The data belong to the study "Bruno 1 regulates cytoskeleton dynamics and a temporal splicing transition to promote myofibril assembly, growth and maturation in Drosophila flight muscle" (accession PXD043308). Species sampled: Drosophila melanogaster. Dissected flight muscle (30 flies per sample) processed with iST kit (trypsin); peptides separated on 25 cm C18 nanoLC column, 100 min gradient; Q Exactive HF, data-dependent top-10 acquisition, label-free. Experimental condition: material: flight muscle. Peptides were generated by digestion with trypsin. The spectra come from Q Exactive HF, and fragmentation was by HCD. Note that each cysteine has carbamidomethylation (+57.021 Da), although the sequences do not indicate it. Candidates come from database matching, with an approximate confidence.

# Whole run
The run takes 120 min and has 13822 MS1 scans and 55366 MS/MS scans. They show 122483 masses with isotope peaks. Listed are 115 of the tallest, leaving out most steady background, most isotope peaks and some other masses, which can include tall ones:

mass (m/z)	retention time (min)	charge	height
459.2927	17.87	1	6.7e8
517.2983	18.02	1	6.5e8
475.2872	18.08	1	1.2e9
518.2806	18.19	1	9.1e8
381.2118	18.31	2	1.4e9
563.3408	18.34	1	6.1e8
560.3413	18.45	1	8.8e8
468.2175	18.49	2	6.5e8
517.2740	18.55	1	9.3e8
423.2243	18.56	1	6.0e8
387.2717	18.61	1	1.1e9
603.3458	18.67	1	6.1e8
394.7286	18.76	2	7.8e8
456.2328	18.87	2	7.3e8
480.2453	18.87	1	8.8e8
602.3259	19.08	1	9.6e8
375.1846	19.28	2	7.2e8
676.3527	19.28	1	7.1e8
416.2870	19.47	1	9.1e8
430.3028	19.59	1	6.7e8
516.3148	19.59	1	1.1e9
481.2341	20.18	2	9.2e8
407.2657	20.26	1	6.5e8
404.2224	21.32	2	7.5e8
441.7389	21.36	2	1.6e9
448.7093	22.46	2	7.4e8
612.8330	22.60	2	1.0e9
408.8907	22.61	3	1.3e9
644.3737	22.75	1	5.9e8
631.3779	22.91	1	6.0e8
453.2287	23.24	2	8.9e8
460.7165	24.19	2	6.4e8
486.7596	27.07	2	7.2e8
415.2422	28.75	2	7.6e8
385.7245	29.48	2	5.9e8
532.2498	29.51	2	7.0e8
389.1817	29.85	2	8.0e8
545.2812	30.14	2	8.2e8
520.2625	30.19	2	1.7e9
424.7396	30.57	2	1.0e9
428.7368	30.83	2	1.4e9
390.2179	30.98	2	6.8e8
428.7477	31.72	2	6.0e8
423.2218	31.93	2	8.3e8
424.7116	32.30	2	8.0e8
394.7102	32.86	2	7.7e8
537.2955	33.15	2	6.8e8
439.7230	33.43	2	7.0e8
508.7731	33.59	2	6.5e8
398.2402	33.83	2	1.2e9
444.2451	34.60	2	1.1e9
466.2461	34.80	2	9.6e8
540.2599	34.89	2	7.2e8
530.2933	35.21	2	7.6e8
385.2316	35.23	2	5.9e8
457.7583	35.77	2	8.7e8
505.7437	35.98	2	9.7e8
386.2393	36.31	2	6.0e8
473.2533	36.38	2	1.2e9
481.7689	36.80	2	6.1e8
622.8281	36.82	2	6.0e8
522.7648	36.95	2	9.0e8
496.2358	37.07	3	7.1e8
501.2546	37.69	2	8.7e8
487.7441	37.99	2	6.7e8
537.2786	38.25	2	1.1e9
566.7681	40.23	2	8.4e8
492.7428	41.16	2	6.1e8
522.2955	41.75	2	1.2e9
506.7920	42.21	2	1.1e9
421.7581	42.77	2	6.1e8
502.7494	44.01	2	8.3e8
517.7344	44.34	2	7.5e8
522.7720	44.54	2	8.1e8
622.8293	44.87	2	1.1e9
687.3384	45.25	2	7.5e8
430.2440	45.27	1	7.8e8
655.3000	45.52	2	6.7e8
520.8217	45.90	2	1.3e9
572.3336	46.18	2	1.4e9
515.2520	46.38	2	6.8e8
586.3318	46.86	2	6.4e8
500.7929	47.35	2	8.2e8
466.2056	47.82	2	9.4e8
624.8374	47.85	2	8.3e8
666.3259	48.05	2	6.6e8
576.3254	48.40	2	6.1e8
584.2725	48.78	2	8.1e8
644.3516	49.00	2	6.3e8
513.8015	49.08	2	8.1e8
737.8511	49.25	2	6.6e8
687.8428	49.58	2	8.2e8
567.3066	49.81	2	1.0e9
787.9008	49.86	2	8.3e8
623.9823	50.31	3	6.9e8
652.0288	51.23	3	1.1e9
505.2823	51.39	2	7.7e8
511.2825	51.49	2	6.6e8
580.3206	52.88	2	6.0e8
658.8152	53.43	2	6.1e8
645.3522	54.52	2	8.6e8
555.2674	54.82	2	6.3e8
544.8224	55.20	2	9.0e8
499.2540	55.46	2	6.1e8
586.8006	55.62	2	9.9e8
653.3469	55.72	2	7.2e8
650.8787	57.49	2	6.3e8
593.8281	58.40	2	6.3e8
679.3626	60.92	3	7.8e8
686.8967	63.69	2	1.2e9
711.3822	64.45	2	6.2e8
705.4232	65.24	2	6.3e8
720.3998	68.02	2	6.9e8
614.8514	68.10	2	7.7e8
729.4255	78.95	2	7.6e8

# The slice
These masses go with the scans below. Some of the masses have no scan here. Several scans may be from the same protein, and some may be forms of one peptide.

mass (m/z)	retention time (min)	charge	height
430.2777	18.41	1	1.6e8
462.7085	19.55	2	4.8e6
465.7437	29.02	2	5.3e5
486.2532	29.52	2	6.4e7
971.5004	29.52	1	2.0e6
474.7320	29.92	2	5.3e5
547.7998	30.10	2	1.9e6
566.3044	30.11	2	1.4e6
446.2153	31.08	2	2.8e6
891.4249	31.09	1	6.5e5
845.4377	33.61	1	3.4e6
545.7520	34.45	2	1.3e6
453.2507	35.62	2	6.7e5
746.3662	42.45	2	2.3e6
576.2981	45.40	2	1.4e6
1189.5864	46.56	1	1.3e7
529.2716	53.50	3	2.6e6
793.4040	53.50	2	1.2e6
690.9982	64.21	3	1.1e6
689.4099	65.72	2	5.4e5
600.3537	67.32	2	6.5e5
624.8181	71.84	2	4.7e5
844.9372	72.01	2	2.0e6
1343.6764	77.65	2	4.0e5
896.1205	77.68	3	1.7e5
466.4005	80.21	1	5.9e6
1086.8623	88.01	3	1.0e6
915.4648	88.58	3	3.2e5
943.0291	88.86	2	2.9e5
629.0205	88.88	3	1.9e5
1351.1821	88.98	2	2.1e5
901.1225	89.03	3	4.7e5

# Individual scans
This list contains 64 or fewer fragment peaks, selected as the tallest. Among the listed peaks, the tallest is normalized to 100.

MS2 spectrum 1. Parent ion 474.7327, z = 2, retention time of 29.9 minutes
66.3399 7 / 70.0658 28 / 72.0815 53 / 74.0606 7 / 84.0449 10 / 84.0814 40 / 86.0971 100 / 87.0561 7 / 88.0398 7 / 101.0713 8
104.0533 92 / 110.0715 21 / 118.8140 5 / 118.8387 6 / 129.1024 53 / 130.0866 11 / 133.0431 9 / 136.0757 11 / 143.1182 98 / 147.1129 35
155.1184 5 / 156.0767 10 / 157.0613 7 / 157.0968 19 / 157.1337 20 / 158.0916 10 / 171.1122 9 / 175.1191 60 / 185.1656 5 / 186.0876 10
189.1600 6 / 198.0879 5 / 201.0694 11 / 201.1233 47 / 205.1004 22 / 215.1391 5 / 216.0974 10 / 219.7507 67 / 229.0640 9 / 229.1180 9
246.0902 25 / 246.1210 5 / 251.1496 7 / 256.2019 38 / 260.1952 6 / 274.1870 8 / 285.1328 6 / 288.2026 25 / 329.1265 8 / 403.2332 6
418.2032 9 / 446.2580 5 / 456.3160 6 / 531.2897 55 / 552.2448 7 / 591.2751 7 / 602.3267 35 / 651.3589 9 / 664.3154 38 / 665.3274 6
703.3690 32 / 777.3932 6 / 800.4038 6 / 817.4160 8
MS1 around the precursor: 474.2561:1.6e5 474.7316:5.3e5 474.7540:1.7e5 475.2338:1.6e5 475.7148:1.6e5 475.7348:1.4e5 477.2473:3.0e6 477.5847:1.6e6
Call: MNTALQDR (99%)
Peaks accounted for:
  74.06 imm T
  84.04 imm Q-17
  86.10 imm L/I
  87.06 imm N
  88.04 imm D
  101.07 imm Q
  104.05 imm M
  158.09 y1-17
  175.12 y1
  229.06 b2-17
  246.09 b2
  329.13 b3-18
  418.20 y3
  531.29 y4
  602.33 y5
  703.37 y6
  817.42 y7

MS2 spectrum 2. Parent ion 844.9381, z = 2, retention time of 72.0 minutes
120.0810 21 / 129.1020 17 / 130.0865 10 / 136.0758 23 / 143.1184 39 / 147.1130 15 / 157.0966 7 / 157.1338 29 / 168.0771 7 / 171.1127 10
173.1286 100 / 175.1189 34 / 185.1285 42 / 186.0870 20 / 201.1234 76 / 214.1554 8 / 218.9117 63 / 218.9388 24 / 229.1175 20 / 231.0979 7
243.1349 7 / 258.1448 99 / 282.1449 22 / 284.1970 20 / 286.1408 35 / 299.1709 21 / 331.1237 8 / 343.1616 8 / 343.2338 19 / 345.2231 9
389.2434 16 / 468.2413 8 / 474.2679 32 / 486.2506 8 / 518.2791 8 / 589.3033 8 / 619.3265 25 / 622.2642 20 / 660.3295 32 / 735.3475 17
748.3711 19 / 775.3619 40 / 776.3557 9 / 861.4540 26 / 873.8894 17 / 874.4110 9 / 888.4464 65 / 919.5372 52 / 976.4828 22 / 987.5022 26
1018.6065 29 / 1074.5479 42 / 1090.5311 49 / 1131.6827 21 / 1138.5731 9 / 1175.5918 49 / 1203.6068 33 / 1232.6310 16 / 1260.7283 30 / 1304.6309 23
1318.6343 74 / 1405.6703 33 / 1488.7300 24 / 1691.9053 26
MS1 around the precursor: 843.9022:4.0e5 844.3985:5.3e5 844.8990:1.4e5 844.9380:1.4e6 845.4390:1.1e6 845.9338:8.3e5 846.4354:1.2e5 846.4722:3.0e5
Call: SLGIDLNDLETEIEK (99%)
Peaks accounted for:
  129.10 y1-18
  130.09 y1-17
  147.11 y1
  173.13 a2
  201.12 b2
  258.14 b3
  284.20 int LGI
  286.14 int GID
  343.16 int DLN
  389.24 y3
  468.24 b5-18
  486.25 b5
  518.28 y4
  619.33 y5
  748.37 y6
  861.45 y7
  976.48 y8
  1090.53 y9
  1203.61 y10
  1318.63 y11
  1488.73 y13
Probably co-isolated: DGSAVELVGLQYAVLR (2+), giving y1 175.12, b4 331.12, y8 919.54, y9 1018.61, y10 1131.68, y11 1260.73

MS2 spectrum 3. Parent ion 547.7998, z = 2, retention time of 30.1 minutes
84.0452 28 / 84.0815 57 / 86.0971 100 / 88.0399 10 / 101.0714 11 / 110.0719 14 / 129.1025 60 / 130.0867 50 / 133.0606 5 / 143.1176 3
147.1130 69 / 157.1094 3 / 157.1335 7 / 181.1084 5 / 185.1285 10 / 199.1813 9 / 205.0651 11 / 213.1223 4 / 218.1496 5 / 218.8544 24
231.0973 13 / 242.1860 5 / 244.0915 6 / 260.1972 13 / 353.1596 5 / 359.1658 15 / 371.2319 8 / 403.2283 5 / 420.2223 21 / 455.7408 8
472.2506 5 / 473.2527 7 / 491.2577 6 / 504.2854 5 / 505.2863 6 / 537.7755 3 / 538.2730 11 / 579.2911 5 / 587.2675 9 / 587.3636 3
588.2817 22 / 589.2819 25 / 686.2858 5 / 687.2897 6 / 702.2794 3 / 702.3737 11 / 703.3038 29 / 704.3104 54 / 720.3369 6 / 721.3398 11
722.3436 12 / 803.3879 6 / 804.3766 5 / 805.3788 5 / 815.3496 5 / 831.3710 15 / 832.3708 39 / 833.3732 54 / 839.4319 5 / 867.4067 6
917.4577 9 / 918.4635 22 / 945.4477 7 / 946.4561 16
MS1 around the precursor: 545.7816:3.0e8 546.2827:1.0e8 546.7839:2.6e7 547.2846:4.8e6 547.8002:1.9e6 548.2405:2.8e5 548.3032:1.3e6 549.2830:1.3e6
Call: LAAHDALGGAAK (99%)
Peaks accounted for:
  84.08 imm K-17
  86.10 imm L/I
  88.04 imm D
  110.07 imm H
  129.10 y1-18
  130.09 y1-17
  147.11 y1
  157.13 a2
  185.13 b2
  218.15 y2
  403.23 y5
  420.22 y9^2
  455.74 y10^2
  491.26 y11^2
  579.29 b6
  702.37 y8
  839.43 y9

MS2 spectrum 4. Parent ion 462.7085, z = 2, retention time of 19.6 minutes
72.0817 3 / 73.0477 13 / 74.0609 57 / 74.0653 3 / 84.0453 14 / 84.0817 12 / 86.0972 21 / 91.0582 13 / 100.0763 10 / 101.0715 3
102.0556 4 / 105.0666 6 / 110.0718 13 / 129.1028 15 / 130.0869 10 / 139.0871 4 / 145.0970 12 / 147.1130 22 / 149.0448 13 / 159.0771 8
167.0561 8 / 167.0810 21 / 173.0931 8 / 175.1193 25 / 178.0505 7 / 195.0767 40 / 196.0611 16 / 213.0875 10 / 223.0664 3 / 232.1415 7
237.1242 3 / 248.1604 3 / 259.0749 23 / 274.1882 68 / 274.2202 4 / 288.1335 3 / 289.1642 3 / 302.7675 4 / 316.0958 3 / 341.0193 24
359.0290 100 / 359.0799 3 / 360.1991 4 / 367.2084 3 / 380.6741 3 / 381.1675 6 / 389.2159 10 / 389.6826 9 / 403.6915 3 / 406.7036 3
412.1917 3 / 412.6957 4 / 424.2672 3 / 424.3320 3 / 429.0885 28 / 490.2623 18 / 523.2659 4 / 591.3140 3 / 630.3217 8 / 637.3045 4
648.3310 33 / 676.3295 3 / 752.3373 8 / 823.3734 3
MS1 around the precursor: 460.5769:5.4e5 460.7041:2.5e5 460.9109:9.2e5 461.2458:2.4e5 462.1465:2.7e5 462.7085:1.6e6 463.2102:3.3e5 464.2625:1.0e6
Call: EM[+15.9949]GTTDVR (99%)
Peaks accounted for:
  72.08 imm V
  74.06 imm T
  84.05 imm E-18
  102.06 a1
  175.12 y1
  213.09 b2-64
  237.12 y4-17^2
  259.07 b2-18
  274.19 y2
  316.10 b3-18
  389.22 y3
  490.26 y4
  591.31 y5
  630.32 y6-18
  648.33 y6

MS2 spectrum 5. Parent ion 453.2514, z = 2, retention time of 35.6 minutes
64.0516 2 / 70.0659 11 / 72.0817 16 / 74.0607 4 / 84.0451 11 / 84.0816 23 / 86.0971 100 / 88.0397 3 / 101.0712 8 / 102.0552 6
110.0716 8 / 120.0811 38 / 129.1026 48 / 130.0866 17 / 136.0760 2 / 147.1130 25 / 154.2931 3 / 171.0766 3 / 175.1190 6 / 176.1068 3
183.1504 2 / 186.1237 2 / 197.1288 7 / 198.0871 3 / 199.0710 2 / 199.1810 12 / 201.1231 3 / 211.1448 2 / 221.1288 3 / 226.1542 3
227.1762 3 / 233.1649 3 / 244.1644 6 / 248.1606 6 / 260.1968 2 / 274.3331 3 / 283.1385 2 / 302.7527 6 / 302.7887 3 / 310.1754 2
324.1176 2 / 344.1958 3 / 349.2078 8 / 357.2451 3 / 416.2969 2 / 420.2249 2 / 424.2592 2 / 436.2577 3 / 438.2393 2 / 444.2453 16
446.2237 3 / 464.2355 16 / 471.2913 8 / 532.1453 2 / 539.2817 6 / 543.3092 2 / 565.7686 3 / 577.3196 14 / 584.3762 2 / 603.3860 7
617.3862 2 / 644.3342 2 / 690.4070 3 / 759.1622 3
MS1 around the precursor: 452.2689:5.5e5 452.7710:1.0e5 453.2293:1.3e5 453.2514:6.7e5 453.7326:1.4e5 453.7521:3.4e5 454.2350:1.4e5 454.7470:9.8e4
Call: QSLLDTTK (99%)
Peaks accounted for:
  74.06 imm T
  84.05 imm Q-17
  84.08 imm K-17
  86.10 imm L/I
  88.04 imm D
  101.07 a1
  129.10 y1-18
  130.09 y1-17
  147.11 y1
  198.09 b2-18
  199.07 b2-17
  199.18 int LL-28
  201.12 int SL
  227.18 int LL
  248.16 y2
  349.21 y3
  424.26 b4-18
  444.25 precursor-18^2
  446.22 y4-18
  464.24 y4
  539.28 b5-18
  577.32 y5
  690.41 y6

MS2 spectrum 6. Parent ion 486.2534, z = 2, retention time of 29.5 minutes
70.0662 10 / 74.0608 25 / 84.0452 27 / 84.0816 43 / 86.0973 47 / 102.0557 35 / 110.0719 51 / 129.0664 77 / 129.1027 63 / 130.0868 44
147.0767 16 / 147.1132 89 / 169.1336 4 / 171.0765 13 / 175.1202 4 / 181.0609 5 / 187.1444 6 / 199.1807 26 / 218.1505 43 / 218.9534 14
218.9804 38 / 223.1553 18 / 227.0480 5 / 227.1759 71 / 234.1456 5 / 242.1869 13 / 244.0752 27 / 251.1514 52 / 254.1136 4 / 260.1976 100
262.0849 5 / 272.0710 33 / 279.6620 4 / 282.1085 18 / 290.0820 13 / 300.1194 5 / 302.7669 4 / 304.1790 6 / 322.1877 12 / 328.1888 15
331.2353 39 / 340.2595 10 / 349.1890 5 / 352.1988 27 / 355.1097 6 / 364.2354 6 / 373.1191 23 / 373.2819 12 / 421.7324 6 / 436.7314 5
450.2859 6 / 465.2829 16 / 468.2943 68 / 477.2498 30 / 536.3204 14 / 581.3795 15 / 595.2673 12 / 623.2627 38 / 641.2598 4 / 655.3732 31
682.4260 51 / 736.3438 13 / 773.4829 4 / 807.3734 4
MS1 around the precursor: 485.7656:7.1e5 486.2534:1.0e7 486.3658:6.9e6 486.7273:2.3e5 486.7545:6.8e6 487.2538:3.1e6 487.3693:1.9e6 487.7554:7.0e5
Call: ECTIHLAK (99%)
Peaks accounted for:
  74.06 imm T
  84.05 imm E-18
  84.08 imm K-17
  86.10 imm L/I
  102.06 a1
  110.07 imm H
  129.10 y1-18
  130.09 y1-17
  147.11 y1
  218.15 y2
  223.16 int IH-28
  251.15 int IH
  262.08 a2
  272.07 b2-18
  290.08 b2
  322.19 int HLA
  331.24 y3
  352.20 int TIH
  364.24 int IHL
  373.12 b3-18
  421.73 y7^2
  450.29 y4-18
  465.28 int TIHL
  468.29 y4
  477.25 precursor-18^2
  581.38 y5
  623.26 b5-18
  682.43 y6
  736.34 b6-18

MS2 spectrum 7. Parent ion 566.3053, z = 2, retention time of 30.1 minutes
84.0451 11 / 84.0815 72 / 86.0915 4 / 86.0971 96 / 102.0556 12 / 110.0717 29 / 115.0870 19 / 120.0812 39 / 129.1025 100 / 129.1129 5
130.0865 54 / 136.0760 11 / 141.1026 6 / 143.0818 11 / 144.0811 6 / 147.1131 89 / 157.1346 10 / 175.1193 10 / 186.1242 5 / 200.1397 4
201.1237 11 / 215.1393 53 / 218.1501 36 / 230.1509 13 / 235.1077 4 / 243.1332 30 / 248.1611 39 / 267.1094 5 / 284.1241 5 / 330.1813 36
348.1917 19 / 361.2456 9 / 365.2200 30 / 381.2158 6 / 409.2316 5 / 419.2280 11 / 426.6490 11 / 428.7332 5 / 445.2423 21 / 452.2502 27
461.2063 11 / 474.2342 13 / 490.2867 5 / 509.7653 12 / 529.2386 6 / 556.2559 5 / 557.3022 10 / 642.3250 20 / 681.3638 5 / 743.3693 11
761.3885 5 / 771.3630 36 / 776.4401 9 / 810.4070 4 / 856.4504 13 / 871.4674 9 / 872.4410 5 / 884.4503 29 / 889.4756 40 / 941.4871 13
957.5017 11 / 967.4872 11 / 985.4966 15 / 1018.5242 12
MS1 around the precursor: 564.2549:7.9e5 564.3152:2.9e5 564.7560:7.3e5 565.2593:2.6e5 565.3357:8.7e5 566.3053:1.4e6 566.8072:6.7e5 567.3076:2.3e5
Call: LEAGRDELTK (99%)
Peaks accounted for:
  84.05 imm E-18
  84.08 imm K-17
  86.10 imm L/I
  102.06 imm E
  129.10 y1-18
  129.11 imm R
  130.09 y1-17
  147.11 y1
  215.14 a2
  230.15 y2-18
  243.13 b2
  248.16 y2
  361.25 y3
  381.22 y6^2
  445.24 y8^2
  490.29 y4
  509.77 y9^2
  557.30 precursor-18^2
  642.33 b6
  743.37 a7
  771.36 b7
  856.45 a8
  871.47 y8-18
  872.44 y8-17
  884.45 b8
  889.48 y8
  957.50 a9
  967.49 b9-18
  985.50 b9
  1018.52 y9

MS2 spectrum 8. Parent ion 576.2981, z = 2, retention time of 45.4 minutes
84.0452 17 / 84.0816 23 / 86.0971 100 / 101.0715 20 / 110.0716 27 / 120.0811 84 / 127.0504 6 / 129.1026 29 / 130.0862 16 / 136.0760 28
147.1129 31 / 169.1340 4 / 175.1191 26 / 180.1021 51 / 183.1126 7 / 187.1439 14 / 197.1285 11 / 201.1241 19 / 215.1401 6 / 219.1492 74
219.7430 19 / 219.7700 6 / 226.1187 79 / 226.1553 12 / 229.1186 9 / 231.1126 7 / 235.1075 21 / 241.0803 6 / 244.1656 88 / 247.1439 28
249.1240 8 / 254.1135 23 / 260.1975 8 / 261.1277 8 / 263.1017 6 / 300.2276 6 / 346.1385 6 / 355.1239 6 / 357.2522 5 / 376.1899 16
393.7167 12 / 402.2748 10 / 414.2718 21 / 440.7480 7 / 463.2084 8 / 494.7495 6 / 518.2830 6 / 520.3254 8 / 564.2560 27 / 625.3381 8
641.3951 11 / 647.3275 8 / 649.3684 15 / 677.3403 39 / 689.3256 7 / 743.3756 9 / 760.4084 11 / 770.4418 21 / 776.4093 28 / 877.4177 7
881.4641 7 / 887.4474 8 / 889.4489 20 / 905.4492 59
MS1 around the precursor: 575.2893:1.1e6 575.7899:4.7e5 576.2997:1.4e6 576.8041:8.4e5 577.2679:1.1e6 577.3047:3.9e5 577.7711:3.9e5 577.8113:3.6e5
Call: FVEVLTCQR (99%)
Peaks accounted for:
  84.05 imm E-18
  86.10 imm L/I
  101.07 imm Q
  120.08 imm F
  175.12 y1
  219.15 a2
  247.14 b2
  376.19 b3
  463.21 y3
  564.26 y4
  677.34 y5
  776.41 y6
  887.45 y7-18
  905.45 y7
Probably co-isolated: IM[+15.9949]ELEEELK (2+), giving y1 147.11, y2 260.20, b2 261.13, y4 518.28, y5 647.33, y6 760.41, y7 889.45

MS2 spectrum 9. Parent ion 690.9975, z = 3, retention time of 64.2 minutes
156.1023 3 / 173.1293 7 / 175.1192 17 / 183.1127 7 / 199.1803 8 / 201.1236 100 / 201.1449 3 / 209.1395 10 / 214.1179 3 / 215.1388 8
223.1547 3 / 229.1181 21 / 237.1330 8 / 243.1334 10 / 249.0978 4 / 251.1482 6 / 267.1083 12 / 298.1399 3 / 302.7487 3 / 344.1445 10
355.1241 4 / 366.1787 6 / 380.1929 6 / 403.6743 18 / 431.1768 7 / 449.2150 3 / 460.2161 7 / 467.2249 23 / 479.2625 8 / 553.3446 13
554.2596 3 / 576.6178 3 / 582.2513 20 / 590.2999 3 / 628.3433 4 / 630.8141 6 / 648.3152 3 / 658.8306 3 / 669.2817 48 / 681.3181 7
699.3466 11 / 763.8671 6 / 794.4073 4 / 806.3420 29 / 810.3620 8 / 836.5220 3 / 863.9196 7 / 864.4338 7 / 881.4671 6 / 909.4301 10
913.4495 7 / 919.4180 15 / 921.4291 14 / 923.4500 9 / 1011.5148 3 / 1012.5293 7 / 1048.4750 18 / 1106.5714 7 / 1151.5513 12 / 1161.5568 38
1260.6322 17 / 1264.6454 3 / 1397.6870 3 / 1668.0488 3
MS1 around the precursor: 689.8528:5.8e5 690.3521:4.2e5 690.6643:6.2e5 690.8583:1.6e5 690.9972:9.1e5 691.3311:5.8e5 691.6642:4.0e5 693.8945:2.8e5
Call: DLDSLEHVLEIHSDYER with an M+1 precursor (99%)
Peaks accounted for:
  175.12 y1
  201.12 a2
  209.14 int HV-28
  215.14 int LE-28
  223.15 int IH-28
  229.12 b2
  237.13 int HV
  243.13 int LE
  249.10 int EH-18
  251.15 int IH
  267.11 int EH
  344.14 b3
  366.18 int EHV
  380.19 int LEH
  403.67 y6^2
  431.18 b4
  449.22 y3-18
  460.22 y7^2
  467.22 y3
  479.26 int LEHV
  582.25 y4
  630.81 y10^2
  669.28 y5
  699.35 y11^2
  763.87 y12^2
  806.34 y6
  810.36 b7
  863.92 y14^2
  909.43 b8
  919.42 y7
  921.43 y15^2
  1048.48 y8
  1151.55 b10
  1161.56 y9
  1260.63 y10
  1264.65 b11
  1397.69 y11

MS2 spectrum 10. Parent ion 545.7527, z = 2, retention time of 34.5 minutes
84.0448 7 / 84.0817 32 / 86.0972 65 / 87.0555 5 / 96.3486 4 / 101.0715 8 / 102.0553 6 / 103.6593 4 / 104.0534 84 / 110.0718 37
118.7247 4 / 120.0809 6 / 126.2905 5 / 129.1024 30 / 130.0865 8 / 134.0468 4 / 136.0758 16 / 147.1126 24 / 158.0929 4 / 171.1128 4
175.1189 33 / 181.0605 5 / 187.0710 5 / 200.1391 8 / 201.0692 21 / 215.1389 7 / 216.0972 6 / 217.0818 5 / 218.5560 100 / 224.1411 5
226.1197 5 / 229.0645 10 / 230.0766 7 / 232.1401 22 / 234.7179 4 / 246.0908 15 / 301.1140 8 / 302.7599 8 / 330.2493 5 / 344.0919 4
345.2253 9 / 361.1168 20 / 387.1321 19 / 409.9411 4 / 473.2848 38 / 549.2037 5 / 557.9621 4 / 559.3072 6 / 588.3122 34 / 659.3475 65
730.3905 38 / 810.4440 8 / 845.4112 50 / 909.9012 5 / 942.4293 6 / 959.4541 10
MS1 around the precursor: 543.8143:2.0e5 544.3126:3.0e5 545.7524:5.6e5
Call: MNDAADQLGR (99%)
Peaks accounted for:
  84.04 imm Q-17
  86.10 imm L/I
  87.06 imm N
  101.07 imm Q
  104.05 imm M
  158.09 y1-17
  171.11 int LG
  175.12 y1
  187.07 int DA
  229.06 b2-17
  230.08 int ND
  232.14 y2
  246.09 b2
  301.11 int NDA
  344.09 b3-17
  345.23 y3
  361.12 b3
  473.28 y4
  588.31 y5
  659.35 y6
  730.39 y7
  845.41 y8
  942.43 y9-17
  959.45 y9

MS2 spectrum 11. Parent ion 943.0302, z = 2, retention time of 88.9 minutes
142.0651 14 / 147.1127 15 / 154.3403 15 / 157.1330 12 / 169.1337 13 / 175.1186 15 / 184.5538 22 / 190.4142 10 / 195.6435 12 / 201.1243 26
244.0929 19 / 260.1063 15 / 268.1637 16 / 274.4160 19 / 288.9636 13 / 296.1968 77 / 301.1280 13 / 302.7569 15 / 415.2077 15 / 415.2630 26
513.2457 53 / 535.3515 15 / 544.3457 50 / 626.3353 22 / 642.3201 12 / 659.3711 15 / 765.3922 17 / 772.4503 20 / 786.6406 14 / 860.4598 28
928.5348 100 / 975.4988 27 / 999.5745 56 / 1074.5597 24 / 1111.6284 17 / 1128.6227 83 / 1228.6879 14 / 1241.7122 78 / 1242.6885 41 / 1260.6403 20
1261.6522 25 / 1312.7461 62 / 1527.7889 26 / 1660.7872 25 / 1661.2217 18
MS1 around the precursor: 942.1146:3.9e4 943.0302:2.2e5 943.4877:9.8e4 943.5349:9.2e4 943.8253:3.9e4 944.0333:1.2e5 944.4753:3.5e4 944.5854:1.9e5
Call: LSIMQAIEAGVLDGNLLK (99%)
Peaks accounted for:
  147.11 y1
  201.12 b2
  260.11 int MQ
  296.20 b3-18
  544.35 y5
  626.34 b6-18
  659.37 y6
  772.45 y7
  928.53 y9
  999.57 y10
  1128.62 y11
  1241.71 y12
  1312.75 y13

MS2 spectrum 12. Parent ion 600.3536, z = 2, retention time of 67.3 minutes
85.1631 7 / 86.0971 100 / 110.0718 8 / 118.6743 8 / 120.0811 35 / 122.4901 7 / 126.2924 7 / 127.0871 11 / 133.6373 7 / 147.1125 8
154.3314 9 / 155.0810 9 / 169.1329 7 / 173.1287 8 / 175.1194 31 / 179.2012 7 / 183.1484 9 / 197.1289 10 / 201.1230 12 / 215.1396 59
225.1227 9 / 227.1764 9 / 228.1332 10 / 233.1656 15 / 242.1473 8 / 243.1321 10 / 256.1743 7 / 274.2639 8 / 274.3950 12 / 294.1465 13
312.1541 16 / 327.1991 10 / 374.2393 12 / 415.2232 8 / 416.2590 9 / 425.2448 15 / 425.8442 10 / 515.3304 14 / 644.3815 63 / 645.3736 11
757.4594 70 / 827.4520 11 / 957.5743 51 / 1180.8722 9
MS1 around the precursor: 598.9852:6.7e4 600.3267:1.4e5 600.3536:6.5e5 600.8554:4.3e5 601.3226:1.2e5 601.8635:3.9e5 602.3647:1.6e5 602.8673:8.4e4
Call: ELSLLEVIQR (99%)
Peaks accounted for:
  86.10 imm L/I
  173.13 int LS-28
  175.12 y1
  201.12 int LS
  215.14 a2
  225.12 b2-18
  227.18 int LL
  243.13 b2
  312.15 b3-18
  416.26 y3
  425.24 b4-18
  515.33 y4
  644.38 y5
  757.46 y6
  957.57 y8

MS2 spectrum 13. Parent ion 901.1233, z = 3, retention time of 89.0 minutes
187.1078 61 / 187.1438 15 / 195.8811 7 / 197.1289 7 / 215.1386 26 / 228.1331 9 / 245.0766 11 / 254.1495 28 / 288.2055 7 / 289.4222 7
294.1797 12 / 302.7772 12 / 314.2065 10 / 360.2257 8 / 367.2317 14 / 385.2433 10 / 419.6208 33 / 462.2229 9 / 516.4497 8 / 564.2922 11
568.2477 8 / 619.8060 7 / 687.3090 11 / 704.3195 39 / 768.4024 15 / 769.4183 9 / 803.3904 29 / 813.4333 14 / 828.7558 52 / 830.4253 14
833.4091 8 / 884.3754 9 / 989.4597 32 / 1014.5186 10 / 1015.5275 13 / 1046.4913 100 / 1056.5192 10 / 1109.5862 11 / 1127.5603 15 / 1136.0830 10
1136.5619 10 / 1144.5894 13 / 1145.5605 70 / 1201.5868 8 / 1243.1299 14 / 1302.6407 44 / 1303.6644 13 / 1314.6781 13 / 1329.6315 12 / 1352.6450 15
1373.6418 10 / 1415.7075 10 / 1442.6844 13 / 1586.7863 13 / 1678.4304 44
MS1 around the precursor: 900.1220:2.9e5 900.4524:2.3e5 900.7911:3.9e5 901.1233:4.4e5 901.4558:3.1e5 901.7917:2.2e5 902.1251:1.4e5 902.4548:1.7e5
Call: TLVQSQGVQDALDSLVGWVNQAEDK with an M+1 precursor (99%)
Peaks accounted for:
  187.14 a2
  197.13 b2-18
  215.14 b2
  314.21 b3
  462.22 y4
  704.32 y6
  803.39 y7
  813.43 b8
  989.46 y8
  1046.49 y9
  1056.52 b10
  1127.56 b11
  1145.56 y10
  1442.68 b14

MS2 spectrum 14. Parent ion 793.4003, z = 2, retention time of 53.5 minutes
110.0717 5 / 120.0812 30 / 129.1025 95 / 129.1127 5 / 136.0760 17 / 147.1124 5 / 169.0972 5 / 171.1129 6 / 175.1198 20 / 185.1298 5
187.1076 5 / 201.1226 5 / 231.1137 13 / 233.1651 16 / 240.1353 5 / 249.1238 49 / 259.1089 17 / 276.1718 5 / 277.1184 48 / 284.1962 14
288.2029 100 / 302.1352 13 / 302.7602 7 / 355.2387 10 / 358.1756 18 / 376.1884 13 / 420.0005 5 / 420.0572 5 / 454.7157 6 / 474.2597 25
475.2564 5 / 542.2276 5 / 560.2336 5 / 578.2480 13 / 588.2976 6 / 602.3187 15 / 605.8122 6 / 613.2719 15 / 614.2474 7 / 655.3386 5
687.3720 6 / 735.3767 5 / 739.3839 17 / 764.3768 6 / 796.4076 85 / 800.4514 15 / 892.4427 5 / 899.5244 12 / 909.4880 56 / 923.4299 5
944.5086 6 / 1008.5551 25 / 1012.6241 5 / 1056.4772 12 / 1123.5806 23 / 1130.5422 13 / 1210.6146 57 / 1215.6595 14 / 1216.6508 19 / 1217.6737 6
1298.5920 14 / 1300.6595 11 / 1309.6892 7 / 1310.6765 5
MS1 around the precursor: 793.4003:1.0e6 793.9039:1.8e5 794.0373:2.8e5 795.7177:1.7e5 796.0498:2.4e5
Call: EFVSDVIGHQADLR (99%)
Peaks accounted for:
  110.07 imm H
  120.08 imm F
  129.11 imm R
  169.10 int VS-18
  171.11 int IG
  175.12 y1
  187.11 int VS
  249.12 a2
  259.11 b2-18
  277.12 b2
  288.20 y2
  302.14 int VSD
  358.18 b3-18
  376.19 b3
  474.26 y4
  560.23 b5-18
  578.25 b5
  602.32 y5
  605.81 y11^2
  655.34 y12^2
  739.38 y6
  796.41 y7
  909.49 y8
  1008.56 y9
  1123.58 y10
  1210.61 y11
  1298.59 b12
  1309.69 y12

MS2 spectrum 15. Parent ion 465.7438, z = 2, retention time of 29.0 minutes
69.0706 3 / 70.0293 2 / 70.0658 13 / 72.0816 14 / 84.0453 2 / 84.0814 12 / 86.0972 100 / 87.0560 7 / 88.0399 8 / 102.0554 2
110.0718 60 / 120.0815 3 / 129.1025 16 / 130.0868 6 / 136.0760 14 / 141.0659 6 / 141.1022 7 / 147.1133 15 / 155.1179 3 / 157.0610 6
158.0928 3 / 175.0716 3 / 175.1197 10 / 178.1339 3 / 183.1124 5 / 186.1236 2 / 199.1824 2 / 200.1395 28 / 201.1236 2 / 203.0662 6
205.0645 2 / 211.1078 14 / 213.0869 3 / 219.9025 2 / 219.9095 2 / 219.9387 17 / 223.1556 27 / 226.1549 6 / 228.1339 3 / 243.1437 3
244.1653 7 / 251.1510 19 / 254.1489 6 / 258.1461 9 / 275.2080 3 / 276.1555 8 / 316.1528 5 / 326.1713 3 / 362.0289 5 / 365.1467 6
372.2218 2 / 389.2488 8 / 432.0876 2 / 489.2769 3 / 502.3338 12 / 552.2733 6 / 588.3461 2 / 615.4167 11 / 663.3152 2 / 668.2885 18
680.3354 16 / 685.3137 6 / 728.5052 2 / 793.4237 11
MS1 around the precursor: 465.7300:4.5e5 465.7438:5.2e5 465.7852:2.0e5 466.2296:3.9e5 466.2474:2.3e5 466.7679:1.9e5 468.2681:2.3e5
Call: HLQETFR (90%)
Peaks accounted for:
  84.05 imm E-18
  86.10 imm L/I
  102.06 imm E
  110.07 imm H
  120.08 imm F
  158.09 y1-17
  175.12 y1
  223.16 a2
  251.15 b2
  552.27 y4
  663.32 y5-17
  680.34 y5
  793.42 y6

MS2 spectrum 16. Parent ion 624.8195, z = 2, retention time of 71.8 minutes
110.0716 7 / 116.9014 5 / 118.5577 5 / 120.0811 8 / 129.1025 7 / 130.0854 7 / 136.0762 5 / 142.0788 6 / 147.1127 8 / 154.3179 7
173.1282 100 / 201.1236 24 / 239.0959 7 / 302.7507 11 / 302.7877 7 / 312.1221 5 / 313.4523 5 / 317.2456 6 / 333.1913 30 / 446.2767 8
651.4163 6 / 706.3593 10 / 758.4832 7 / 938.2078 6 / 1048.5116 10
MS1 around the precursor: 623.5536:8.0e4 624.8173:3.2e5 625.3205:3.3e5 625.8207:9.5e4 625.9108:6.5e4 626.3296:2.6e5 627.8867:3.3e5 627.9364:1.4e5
Call: SLDNLMELWK (99%)
Peaks accounted for:
  129.10 y1-18
  130.09 y1-17
  147.11 y1
  173.13 a2
  201.12 b2
  333.19 y2
  446.28 y3
  706.36 y5
  1048.51 y8

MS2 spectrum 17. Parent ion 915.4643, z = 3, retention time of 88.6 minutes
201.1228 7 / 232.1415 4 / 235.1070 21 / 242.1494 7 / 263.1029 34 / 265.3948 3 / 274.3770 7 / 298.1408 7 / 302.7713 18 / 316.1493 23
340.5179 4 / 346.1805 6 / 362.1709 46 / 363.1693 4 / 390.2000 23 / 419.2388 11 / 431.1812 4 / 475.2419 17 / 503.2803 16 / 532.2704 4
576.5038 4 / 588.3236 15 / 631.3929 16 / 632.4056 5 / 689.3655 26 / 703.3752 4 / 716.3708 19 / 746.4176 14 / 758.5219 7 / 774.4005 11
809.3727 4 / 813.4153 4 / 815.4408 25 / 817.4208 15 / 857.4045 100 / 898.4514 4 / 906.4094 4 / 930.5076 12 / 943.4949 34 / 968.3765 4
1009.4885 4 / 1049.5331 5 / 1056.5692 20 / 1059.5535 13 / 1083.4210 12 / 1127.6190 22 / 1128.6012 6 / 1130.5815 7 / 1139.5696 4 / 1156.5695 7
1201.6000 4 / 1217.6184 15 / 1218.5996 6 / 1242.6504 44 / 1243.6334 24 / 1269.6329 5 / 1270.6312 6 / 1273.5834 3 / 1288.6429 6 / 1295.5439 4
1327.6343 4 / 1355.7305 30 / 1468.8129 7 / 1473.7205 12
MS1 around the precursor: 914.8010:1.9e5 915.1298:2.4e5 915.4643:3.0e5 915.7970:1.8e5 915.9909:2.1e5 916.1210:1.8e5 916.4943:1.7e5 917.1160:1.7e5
Call: LSDLDSLQHFLGQASAELQWLNEK with an M+2 precursor (99%)
Peaks accounted for:
  201.12 b2
  298.14 b3-18
  316.15 b3
  390.20 y3
  503.28 y4
  689.37 y5
  817.42 y6
  930.51 y7
  1009.49 b9
  1059.55 y8
  1130.58 y9
  1156.57 b10
  1217.62 y10
  1269.63 b11
  1270.63 y11-18
  1288.64 y11
  1473.72 y13

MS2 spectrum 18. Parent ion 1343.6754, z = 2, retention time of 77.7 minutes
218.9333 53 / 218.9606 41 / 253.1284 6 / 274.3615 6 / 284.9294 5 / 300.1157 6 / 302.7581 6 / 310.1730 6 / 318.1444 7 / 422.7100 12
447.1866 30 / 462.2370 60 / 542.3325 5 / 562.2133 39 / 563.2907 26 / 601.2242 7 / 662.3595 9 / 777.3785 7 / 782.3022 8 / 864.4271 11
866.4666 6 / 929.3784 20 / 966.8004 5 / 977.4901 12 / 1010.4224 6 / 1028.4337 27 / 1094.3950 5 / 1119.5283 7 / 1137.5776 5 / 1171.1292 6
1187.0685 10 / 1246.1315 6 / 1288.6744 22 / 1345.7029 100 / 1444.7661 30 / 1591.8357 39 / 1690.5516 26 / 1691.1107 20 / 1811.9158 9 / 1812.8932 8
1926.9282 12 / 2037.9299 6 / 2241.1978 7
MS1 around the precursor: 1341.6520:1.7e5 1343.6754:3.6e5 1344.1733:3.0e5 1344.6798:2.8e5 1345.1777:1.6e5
Call: ITVPGYEDGYFVGPTILSDVTPSMK (99%)
Peaks accounted for:
  318.14 int PGY
  447.19 int PGYE
  462.24 y4
  562.21 int PGYED
  563.29 y5
  662.36 y6
  777.38 y7
  977.49 y9
  1187.07 y22^2
  1288.67 y12
  1345.70 y13
  1444.77 y14
  1591.84 y15
  1811.92 y17
  1926.93 y18

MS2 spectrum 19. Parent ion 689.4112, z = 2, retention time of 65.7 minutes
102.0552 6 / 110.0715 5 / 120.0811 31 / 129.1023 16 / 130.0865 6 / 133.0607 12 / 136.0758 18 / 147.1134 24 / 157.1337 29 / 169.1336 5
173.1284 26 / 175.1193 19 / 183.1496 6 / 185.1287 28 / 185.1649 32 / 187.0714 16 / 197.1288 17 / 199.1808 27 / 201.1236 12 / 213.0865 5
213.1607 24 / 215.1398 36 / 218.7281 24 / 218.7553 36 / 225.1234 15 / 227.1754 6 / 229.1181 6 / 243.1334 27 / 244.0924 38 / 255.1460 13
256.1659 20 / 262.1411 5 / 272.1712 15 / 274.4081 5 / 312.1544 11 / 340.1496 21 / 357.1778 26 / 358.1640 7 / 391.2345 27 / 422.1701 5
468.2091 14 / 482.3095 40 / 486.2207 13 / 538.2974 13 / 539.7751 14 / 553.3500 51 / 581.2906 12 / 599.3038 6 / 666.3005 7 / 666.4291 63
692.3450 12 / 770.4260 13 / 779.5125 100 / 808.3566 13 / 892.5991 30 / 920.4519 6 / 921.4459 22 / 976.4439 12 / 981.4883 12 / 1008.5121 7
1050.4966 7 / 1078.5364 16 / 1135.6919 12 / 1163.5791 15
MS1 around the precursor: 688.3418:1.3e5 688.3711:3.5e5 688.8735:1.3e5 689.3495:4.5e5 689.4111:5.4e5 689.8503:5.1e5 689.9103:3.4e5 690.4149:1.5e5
Call: ELDQIILAPLPR (99%)
Peaks accounted for:
  102.06 a1
  157.13 int LA-28
  175.12 y1
  185.13 int LA
  199.18 int II-28
  201.12 int LD-28
  215.14 a2
  225.12 b2-18
  227.18 int II
  229.12 int LD
  243.13 b2
  244.09 int DQ
  255.15 y2-17
  272.17 y2
  340.15 b3-18
  357.18 int LDQ
  358.16 b3
  468.21 b4-18
  482.31 y4
  486.22 b4
  553.35 y5
  581.29 b5-18
  599.30 b5
  666.43 y6
  779.51 y7
  892.60 y8
  1135.69 y10

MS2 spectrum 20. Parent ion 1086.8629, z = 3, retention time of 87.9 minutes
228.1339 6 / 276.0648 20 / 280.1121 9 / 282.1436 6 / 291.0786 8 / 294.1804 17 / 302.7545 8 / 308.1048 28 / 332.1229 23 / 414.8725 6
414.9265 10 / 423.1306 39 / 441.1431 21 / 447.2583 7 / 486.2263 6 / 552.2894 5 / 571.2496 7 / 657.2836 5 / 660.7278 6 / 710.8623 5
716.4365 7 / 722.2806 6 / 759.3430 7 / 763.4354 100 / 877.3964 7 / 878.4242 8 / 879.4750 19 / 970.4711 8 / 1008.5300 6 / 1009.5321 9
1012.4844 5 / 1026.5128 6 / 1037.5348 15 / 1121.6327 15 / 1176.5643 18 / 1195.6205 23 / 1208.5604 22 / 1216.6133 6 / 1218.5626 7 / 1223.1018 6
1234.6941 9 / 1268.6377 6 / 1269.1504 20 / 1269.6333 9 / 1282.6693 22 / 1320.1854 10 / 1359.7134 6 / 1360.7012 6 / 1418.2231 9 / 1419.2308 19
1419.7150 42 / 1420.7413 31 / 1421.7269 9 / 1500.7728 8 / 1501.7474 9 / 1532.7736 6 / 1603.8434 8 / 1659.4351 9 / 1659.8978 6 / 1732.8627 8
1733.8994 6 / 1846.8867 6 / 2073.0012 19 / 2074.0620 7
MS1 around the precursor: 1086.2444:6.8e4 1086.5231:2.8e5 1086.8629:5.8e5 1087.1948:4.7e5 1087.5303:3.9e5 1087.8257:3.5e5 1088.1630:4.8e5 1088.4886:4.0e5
Call: FCDPTTGEYLDLIEAIHSGFIDPATTVFK with an M+1 precursor (90%)
Peaks accounted for:
  276.06 int CD
  280.11 a2
  294.18 y2
  308.10 b2
  423.13 b3
  722.28 b6
  763.44 y7
  1037.53 y19^2
  1195.62 y11
  1268.64 y23^2
  1269.15 y23^2 iso1
  1282.67 y12
  1360.70 y25-18^2
  1418.22 y26^2
  1419.72 y13
  1532.77 y14
  1603.84 y15
  1732.86 y16
  2074.06 y19

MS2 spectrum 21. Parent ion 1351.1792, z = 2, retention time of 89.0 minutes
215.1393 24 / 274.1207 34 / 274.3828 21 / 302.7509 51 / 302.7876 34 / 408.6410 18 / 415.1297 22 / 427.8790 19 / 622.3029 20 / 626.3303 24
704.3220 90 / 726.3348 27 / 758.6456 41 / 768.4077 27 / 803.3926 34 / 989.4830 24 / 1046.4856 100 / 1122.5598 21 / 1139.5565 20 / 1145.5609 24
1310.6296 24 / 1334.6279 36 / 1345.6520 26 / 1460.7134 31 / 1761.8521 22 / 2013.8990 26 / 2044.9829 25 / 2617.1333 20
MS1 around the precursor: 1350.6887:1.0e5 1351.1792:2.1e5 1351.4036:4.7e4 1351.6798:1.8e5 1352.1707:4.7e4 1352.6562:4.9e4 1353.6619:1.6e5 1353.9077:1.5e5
Call: TLVQSQGVQDALDSLVGWVNQAEDK with an M+1 precursor (80%); or TLVQSQGVQ[+0.9840]DALDSLVGWVNQAEDK (10%)
Either deamidation, or the instrument picked a heavier isotope.
Peaks accounted for (top candidate):
  215.14 b2
  704.32 y6
  803.39 y7
  989.48 y8
  1046.49 y9
  1145.56 y10
  1345.65 y12
  1460.71 y13

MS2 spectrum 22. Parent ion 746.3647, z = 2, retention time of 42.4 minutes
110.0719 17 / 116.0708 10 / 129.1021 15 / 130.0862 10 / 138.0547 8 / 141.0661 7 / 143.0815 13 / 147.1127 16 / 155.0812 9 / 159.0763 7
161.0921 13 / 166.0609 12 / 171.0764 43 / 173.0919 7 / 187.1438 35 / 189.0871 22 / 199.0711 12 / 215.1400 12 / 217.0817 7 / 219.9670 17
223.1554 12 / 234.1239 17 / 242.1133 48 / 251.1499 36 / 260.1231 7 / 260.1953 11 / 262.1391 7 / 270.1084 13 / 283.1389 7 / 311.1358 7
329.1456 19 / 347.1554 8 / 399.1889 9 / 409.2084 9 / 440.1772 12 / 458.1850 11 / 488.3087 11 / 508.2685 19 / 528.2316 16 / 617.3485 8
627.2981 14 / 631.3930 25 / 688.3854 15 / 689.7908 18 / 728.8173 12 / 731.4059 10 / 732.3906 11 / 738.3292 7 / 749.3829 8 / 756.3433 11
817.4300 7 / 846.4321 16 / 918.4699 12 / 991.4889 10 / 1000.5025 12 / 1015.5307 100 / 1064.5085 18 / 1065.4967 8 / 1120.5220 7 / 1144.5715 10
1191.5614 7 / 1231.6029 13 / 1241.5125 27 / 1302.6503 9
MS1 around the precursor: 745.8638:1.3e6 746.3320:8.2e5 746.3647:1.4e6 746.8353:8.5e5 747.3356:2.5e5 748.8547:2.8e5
Call: STASEPTEAEVELK with an M+1 precursor (90%)
Peaks accounted for:
  129.10 y1-18
  130.09 y1-17
  141.07 int AS-18
  147.11 y1
  155.08 int TA-18
  159.08 int AS
  161.09 a2
  171.08 b2-18
  173.09 int TA
  189.09 b2
  199.07 int SE-18
  217.08 int SE
  242.11 b3-18
  260.12 b3
  260.20 y2
  329.15 b4-18
  347.16 b4
  399.19 int PTEA
  458.19 b5-18
  488.31 y4
  508.27 y9^2
  528.23 int PTEAE
  617.35 y5
  627.30 int PTEAEV
  688.39 y6
  817.43 y7
  918.47 y8
  1015.53 y9
  1144.57 y10
  1231.60 y11
  1302.65 y12

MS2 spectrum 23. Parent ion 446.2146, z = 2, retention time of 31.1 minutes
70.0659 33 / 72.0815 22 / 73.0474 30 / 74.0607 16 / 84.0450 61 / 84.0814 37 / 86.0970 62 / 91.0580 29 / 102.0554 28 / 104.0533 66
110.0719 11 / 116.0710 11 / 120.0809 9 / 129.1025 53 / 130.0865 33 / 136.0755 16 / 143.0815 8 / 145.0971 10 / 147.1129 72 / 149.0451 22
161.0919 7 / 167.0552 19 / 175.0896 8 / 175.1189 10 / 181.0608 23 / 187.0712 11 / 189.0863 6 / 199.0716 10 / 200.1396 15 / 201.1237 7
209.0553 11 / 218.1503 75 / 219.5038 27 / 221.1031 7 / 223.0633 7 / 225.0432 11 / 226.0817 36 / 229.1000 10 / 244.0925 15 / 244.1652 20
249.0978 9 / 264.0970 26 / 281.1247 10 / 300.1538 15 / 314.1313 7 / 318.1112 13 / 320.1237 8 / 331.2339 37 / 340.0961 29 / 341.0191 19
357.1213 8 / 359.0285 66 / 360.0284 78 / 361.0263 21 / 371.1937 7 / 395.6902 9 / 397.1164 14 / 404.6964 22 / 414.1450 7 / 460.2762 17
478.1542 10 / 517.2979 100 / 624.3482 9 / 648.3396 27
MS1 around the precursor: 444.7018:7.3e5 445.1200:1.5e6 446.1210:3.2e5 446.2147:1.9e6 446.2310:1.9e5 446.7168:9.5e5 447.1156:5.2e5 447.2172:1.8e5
Call: ENMGELAK (99%)
Peaks accounted for:
  84.05 imm E-18
  84.08 imm K-17
  86.10 imm L/I
  102.06 a1
  104.05 imm M
  129.10 y1-18
  130.09 y1-17
  147.11 y1
  200.14 y2-18
  201.12 y2-17
  218.15 y2
  226.08 b2-18
  244.09 b2
  300.15 int GEL
  318.11 int MGE
  331.23 y3
  357.12 b3-18
  371.19 int GELA
  414.15 b4-18
  460.28 y4
  517.30 y5
  648.34 y6

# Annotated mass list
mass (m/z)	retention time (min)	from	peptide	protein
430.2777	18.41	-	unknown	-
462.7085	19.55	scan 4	EM[+15.9949]GTTDVR	RpL31
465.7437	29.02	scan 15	HLQETFR	shot
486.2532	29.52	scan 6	ECTIHLAK	RpL31
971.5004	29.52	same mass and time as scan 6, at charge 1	ECTIHLAK	RpL31
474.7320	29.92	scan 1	MNTALQDR	shot
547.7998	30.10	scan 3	LAAHDALGGAAK	shot
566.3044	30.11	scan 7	LEAGRDELTK	shot
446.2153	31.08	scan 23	ENMGELAK	CG17896
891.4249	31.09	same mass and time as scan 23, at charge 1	ENMGELAK	CG17896
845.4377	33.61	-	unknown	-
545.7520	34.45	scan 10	MNDAADQLGR	shot
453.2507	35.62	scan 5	QSLLDTTK	shot
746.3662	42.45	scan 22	STASEPTEAEVELK with an M+1 precursor	Uncharacterized protein, isoform H (M9NFP8)
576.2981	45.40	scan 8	FVEVLTCQR	shot
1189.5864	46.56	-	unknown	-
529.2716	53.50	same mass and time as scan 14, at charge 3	EFVSDVIGHQADLR	shot
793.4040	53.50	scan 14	EFVSDVIGHQADLR	shot
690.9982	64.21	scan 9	DLDSLEHVLEIHSDYER with an M+1 precursor	shot
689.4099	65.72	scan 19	ELDQIILAPLPR	shot
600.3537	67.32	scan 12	ELSLLEVIQR	shot
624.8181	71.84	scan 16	SLDNLMELWK	shot
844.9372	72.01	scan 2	SLGIDLNDLETEIEK	shot
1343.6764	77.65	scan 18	ITVPGYEDGYFVGPTILSDVTPSMK	CG17896
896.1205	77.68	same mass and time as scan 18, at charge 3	ITVPGYEDGYFVGPTILSDVTPSMK	CG17896
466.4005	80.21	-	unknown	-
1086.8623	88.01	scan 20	FCDPTTGEYLDLIEAIHSGFIDPATTVFK with an M+1 precursor	shot
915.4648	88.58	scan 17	LSDLDSLQHFLGQASAELQWLNEK with an M+2 precursor	shot
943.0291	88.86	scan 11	LSIMQAIEAGVLDGNLLK	shot
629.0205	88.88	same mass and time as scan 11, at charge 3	LSIMQAIEAGVLDGNLLK	shot
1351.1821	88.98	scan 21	TLVQSQGVQDALDSLVGWVNQAEDK with an M+1 precursor (uncertain)	shot
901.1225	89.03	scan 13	TLVQSQGVQDALDSLVGWVNQAEDK with an M+1 precursor	shot

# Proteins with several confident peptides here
- Scans 1, 2, 3, 5, 7, 8, 9, 10, 11, 12, 13, 14, 15, 16, 17, 19, 20 and 21: 17 peptides of Short stop, isoform H (shot, A1Z9J3). These scans cover residues 437-444, 684-707, 1064-1092, 1103-1109, 1121-1130, 1204-1213, 1567-1576, 1785-1802, 2279-2287, 4529-4557, 5051-5060, 5101-5114, 5301-5325, 5740-5747, 6245-6256 and 6343-6357 of its 8805 residues.
- Scans 4 and 6: 2 peptides of Large ribosomal subunit protein eL31 (RpL31, Q9V597). These scans cover residues 21-28 and 53-60 of its 124 residues.
- Scans 18 and 23: 2 peptides of Probable methylmalonate-semialdehyde/malonate-semialdehyde dehydrogenase [acylating], mitochondrial (CG17896, Q7KW39). These scans cover residues 100-107 and 374-398 of its 520 residues.